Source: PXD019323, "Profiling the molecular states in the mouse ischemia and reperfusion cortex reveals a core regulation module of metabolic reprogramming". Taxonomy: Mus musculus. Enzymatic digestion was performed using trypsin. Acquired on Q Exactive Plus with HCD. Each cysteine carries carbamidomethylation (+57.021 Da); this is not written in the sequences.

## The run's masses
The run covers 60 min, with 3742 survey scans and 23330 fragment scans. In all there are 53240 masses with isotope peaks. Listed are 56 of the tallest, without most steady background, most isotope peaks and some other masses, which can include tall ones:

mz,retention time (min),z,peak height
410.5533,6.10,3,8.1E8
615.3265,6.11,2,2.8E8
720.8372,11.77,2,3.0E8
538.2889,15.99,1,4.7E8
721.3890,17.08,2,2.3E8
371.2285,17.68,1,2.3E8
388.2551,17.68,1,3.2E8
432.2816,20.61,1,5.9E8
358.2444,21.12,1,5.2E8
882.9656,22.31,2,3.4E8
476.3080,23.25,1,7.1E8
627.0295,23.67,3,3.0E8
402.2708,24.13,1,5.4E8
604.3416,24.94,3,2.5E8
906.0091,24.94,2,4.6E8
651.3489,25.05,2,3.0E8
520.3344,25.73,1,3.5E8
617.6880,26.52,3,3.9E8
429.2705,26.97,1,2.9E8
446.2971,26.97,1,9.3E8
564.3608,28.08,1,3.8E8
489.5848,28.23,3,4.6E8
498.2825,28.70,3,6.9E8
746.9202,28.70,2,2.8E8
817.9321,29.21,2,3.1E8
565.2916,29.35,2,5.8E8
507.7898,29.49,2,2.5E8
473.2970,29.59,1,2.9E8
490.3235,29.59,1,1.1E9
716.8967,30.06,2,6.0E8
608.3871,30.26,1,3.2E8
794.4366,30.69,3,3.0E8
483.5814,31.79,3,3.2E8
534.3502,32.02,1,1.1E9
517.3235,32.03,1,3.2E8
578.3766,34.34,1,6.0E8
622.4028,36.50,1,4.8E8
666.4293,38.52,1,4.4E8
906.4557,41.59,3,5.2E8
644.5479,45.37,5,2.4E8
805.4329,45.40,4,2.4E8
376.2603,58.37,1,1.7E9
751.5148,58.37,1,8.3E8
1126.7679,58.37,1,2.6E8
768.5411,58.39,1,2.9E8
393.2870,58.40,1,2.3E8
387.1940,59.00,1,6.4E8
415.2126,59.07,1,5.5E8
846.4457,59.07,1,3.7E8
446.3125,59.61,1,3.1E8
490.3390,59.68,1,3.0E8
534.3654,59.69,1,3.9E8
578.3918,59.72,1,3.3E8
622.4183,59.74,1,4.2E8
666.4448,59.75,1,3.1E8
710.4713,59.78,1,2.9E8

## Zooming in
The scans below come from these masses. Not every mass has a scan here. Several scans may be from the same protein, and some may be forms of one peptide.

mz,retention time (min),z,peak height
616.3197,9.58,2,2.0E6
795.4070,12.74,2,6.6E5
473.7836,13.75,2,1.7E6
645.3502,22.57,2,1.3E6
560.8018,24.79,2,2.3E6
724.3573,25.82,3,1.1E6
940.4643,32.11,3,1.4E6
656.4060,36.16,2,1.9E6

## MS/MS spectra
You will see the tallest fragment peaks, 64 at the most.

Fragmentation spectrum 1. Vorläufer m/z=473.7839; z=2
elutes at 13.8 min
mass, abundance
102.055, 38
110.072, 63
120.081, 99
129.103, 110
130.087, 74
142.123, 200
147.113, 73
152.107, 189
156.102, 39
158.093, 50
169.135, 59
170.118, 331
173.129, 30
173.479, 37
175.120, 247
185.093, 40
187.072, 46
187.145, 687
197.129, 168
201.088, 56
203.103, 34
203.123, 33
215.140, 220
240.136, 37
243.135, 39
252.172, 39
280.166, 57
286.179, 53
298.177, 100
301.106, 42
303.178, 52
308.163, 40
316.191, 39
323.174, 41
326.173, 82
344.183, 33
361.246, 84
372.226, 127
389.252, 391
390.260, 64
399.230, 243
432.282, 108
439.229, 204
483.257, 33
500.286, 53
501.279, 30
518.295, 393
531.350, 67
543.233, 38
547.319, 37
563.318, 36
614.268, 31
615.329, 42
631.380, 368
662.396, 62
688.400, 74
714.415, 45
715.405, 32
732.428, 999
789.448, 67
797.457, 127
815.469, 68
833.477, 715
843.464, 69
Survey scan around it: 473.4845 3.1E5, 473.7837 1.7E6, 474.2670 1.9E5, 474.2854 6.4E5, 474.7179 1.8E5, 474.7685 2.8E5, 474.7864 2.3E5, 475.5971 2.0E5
Suggested sequence: ITTLEK[+86.0368]R, 90%
From: Liprin-alpha-3 (Ppfia3, P60469) (or a close relative)
Peak identities: imm E at 102.055; y1-NH3 at 158.093; y1 at 175.120; TT-H2O internal at 185.093; a2 at 187.145; b2-H2O at 197.129; TT internal at 203.103; b2 at 215.140; LE internal at 243.135; b3-H2O at 298.177; b3 at 316.191; EK[+86.0368]-H2O internal at 326.173; EK[+86.0368] internal at 344.183; y2-NH3 at 372.226; y2 at 389.252; y3-H2O at 500.286; y3 at 518.295; y4 at 631.380; y5-H2O at 714.415; y5-NH3 at 715.405; y5 at 732.428; y6-H2O at 815.469; y6 at 833.477

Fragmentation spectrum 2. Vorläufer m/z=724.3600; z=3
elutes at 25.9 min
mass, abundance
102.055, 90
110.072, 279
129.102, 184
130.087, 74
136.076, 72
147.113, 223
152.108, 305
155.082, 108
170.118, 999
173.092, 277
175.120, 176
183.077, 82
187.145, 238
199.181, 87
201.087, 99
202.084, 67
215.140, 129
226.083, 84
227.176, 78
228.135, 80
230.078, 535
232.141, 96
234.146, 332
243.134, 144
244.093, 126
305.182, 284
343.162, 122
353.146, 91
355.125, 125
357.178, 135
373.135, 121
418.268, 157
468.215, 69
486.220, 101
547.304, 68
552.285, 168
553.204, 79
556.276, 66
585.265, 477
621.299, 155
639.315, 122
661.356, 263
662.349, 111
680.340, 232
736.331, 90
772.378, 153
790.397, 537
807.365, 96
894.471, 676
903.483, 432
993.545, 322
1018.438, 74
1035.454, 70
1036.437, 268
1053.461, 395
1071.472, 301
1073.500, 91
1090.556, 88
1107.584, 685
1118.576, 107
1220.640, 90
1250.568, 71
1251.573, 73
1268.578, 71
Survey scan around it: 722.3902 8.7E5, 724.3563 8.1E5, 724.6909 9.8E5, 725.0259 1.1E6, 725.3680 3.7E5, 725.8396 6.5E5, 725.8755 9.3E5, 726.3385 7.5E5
Suggested sequence: EATSLHDANDK[+86.0368]LENELASK, 90%
From: Liprin-alpha-3 (Ppfia3, P60469)
Peak identities: a1 at 102.055; imm H at 110.072; y1-H2O at 129.102; y1-NH3 at 130.087; y1 at 147.113; a2 at 173.092; b2-H2O at 183.077; b2 at 201.087; y2 at 234.146; y3 at 305.182; ENE-H2O internal at 355.125; LEN internal at 357.178; ENE internal at 373.135; y4 at 418.268; LENE internal at 486.220; y5 at 547.304; b6-H2O at 621.299; b6 at 639.315; y6 at 661.356; b7-H2O at 736.331; y7-H2O at 772.378; y7 at 790.397; b8-H2O at 807.365; y8 at 903.483; b10-H2O at 1036.437; b11-H2O at 1250.568; b11-H2O isotope at 1251.573; b11 at 1268.578

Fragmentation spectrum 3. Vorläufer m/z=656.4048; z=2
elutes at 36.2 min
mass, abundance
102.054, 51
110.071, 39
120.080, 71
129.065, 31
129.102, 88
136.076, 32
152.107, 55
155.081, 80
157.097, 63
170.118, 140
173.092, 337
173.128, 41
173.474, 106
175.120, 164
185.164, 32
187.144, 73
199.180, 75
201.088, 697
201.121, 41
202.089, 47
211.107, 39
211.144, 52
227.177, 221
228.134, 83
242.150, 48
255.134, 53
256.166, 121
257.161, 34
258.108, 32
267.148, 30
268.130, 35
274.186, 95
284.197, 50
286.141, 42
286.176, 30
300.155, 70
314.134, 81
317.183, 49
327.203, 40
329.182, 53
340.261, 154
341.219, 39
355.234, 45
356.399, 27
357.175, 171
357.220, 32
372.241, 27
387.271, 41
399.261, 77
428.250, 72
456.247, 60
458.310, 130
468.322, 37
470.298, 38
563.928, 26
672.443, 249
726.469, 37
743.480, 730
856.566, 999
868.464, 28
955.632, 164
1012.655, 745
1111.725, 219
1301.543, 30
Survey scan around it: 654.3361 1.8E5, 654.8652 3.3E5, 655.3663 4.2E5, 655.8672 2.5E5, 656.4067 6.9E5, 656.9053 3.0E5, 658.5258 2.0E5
Suggested sequence: AEVGVIAK[+86.0368]ALVR, 90%
From: AP-3 complex subunit beta-2 (Ap3b2, Q9JME5)
Peak identities: imm E at 102.054; VG-CO internal at 129.102; VG internal at 157.097; a2 at 173.092; y1 at 175.120; b2 at 201.088; b2 isotope at 202.089; VGV internal at 256.166; y2-NH3 at 257.161; EVG-H2O internal at 268.130; y2 at 274.186; VIA internal at 284.197; EVG internal at 286.141; AK[+86.0368] internal at 286.176; b3 at 300.155; a4 at 329.182; GVIA internal at 341.219; b4 at 357.175; y6++ at 372.241; y3 at 387.271; IAK[+86.0368] internal at 399.261; a5 at 428.250; b5 at 456.247; y4 at 458.310; IAK[+86.0368]A internal at 470.298; y5 at 672.443; y6 at 743.480; y7 at 856.566; y8 at 955.632; y9 at 1012.655; y10 at 1111.725

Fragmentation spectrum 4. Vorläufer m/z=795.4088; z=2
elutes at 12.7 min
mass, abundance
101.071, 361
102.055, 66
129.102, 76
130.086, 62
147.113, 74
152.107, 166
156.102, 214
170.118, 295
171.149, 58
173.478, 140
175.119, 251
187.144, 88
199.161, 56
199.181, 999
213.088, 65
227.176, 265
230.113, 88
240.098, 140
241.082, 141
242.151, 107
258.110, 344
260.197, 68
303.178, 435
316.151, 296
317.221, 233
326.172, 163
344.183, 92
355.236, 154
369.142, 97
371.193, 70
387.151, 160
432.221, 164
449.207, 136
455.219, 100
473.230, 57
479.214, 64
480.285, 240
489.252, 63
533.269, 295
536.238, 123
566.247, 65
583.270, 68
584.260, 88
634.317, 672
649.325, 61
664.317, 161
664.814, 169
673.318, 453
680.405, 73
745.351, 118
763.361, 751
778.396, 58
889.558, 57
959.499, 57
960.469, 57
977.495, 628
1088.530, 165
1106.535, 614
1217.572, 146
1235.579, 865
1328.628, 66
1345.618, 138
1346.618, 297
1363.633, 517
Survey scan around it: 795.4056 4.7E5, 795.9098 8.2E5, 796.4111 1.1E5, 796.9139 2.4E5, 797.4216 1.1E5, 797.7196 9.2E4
Suggested sequence: LIQEEK[+86.0368]ETTEQR, 90%
From: Liprin-alpha-3 (Ppfia3, P60469)
Peak identities: imm Q at 101.071; imm E at 102.055; y1 at 175.119; a2 at 199.181; b2 at 227.176; QE-CO internal at 230.113; QE-H2O internal at 240.098; IQ internal at 242.151; QE internal at 258.110; y2 at 303.178; EK[+86.0368]-H2O internal at 326.172; EK[+86.0368] internal at 344.183; b3 at 355.236; QEE-H2O internal at 369.142; IQE internal at 371.193; QEE internal at 387.151; y3 at 432.221; y7++ at 489.252; y4 at 533.269; y5 at 634.317; y10-H2O++ at 673.318; y6-H2O at 745.351; y6 at 763.361; y7-NH3 at 960.469; y7 at 977.495; y8-H2O at 1088.530; y8 at 1106.535; y9-H2O at 1217.572; y9 at 1235.579; y10-H2O at 1345.618; y10-NH3 at 1346.618; y10 at 1363.633

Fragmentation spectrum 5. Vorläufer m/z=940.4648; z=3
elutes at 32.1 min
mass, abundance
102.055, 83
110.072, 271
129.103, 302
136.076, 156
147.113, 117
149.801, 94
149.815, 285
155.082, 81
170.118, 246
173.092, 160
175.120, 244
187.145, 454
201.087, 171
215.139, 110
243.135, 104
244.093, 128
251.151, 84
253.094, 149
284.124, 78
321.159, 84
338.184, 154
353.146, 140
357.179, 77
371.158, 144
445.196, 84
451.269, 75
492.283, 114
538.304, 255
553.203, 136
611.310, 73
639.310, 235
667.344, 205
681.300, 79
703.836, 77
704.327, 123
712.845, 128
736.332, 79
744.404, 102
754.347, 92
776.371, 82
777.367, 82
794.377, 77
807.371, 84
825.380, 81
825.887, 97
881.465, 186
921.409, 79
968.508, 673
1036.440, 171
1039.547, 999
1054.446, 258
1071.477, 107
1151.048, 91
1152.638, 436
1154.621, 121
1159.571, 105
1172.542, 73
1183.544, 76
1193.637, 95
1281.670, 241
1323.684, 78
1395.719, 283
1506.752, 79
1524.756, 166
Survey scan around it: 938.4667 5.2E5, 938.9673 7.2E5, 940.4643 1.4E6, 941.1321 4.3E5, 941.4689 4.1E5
Suggested sequence: EATSLHDANDKLENELASK[+86.0368]ESLYR, 90%
From: Liprin-alpha-3 (Ppfia3, P60469)
Peak identities: a1 at 102.055; imm H at 110.072; imm Y at 136.076; a2 at 173.092; y1 at 175.120; b2 at 201.087; LE-CO internal at 215.139; LE internal at 243.135; EN internal at 244.093; LH internal at 251.151; HD internal at 253.094; b3-H2O at 284.124; y2-NH3 at 321.159; y2 at 338.184; LEN internal at 357.179; b4-H2O at 371.158; y3 at 451.269; y4 at 538.304; b6 at 639.310; y5 at 667.344; b13-H2O++ at 703.836; b13-NH3++ at 704.327; b13++ at 712.845; b7-H2O at 736.332; b7 at 754.347; b8-H2O at 807.371; b8 at 825.380; y6 at 881.465; b9-H2O at 921.409; y7 at 968.508; b10-H2O at 1036.440; y8 at 1039.547; b10 at 1054.446; y19-NH3++ at 1151.048; y9 at 1152.638; y19++ at 1159.571; y10 at 1281.670; y11 at 1395.719; y12-H2O at 1506.752; y12 at 1524.756

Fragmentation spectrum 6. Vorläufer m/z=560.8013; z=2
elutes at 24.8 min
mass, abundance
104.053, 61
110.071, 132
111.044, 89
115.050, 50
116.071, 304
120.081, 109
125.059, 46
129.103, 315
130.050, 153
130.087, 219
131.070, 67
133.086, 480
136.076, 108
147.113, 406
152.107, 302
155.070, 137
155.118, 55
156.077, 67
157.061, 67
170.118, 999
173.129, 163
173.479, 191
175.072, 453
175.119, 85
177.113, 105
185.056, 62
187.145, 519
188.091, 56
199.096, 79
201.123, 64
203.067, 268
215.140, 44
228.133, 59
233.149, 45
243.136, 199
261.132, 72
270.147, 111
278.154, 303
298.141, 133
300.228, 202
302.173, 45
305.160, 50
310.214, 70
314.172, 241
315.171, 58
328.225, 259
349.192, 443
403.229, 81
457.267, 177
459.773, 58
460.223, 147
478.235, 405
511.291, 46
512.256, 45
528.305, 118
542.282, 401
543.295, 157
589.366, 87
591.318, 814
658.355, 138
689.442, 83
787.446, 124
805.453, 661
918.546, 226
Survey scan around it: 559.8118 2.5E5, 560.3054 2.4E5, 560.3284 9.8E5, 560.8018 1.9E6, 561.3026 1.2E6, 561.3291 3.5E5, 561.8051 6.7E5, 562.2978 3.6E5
Suggested sequence: DSLK[+86.0368]LEAMK, 90%
From: AP-3 complex subunit beta-2 (Ap3b2, Q9JME5)
Peak identities: imm M at 104.053; y1-H2O at 129.103; y1-NH3 at 130.087; y1 at 147.113; SL-CO internal at 173.129; a2 at 175.072; b2-H2O at 185.056; SL internal at 201.123; b2 at 203.067; LE-CO internal at 215.140; LE internal at 243.136; y2 at 278.154; b3-H2O at 298.141; LK[+86.0368]-CO internal at 300.228; LEA internal at 314.172; LK[+86.0368] internal at 328.225; y3 at 349.192; y6++ at 403.229; K[+86.0368]LE internal at 457.267; y7++ at 459.773; y4-H2O at 460.223; y4 at 478.235; K[+86.0368]LEA internal at 528.305; y5 at 591.318; y6-H2O at 787.446; y6 at 805.453

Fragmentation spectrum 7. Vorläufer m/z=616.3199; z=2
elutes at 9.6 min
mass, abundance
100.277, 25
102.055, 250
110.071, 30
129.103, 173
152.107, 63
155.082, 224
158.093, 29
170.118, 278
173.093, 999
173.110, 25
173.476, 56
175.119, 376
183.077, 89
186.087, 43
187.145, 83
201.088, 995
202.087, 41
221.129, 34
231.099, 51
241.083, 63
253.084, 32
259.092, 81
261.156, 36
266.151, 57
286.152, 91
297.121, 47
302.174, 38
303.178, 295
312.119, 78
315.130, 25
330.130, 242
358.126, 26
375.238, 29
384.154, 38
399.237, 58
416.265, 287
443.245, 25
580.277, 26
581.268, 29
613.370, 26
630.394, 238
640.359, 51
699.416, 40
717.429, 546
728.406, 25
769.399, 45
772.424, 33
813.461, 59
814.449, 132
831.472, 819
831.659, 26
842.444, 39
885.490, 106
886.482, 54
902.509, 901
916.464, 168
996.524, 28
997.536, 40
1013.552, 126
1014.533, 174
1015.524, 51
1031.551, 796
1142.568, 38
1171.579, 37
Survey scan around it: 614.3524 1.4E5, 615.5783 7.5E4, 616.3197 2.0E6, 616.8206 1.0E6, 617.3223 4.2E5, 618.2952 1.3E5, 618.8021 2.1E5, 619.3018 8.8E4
Suggested sequence: AEEANSK[+86.0368]LQR, 90%
From: Liprin-alpha-3 (Ppfia3, P60469)
Peak identities: imm E at 102.055; y1-NH3 at 158.093; a2 at 173.093; y1 at 175.119; b2-H2O at 183.077; AN internal at 186.087; b2 at 201.088; EE-CO internal at 231.099; EE-H2O internal at 241.083; EE internal at 259.092; y2-NH3 at 286.152; EAN-H2O internal at 297.121; SK[+86.0368] internal at 302.174; y2 at 303.178; b3-H2O at 312.119; EAN internal at 315.130; b3 at 330.130; y3-NH3 at 399.237; y3 at 416.265; y7-NH3++ at 443.245; y4-NH3 at 613.370; y4 at 630.394; y5-H2O at 699.416; y5 at 717.429; y6-H2O at 813.461; y6-NH3 at 814.449; y6 at 831.472; y7-NH3 at 885.490; y7 at 902.509; y8-NH3 at 1014.533; y8 at 1031.551

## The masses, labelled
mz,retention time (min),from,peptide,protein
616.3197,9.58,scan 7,AEEANSK[+86.0368]LQR,Ppfia3
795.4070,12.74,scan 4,LIQEEK[+86.0368]ETTEQR,Ppfia3
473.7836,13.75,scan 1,ITTLEK[+86.0368]R,Ppfia3 (or a close relative)
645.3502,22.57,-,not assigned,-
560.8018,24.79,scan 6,DSLK[+86.0368]LEAMK,Ap3b2
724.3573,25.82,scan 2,EATSLHDANDK[+86.0368]LENELASK,Ppfia3
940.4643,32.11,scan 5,EATSLHDANDKLENELASK[+86.0368]ESLYR,Ppfia3
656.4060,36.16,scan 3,AEVGVIAK[+86.0368]ALVR,Ap3b2

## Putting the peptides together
- Scans 1, 2, 4, 5 and 7: 5 peptides of Liprin-alpha-3 (Ppfia3, P60469). These scans cover residues 280-289, 305-311, 318-341 and 619-630 of its 1194 residues. 1 of the peptides could also come from a close relative.
- Scans 3 and 6: 2 peptides of AP-3 complex subunit beta-2 (Ap3b2, Q9JME5). These scans cover residues 51-59 and 335-346 of its 1082 residues.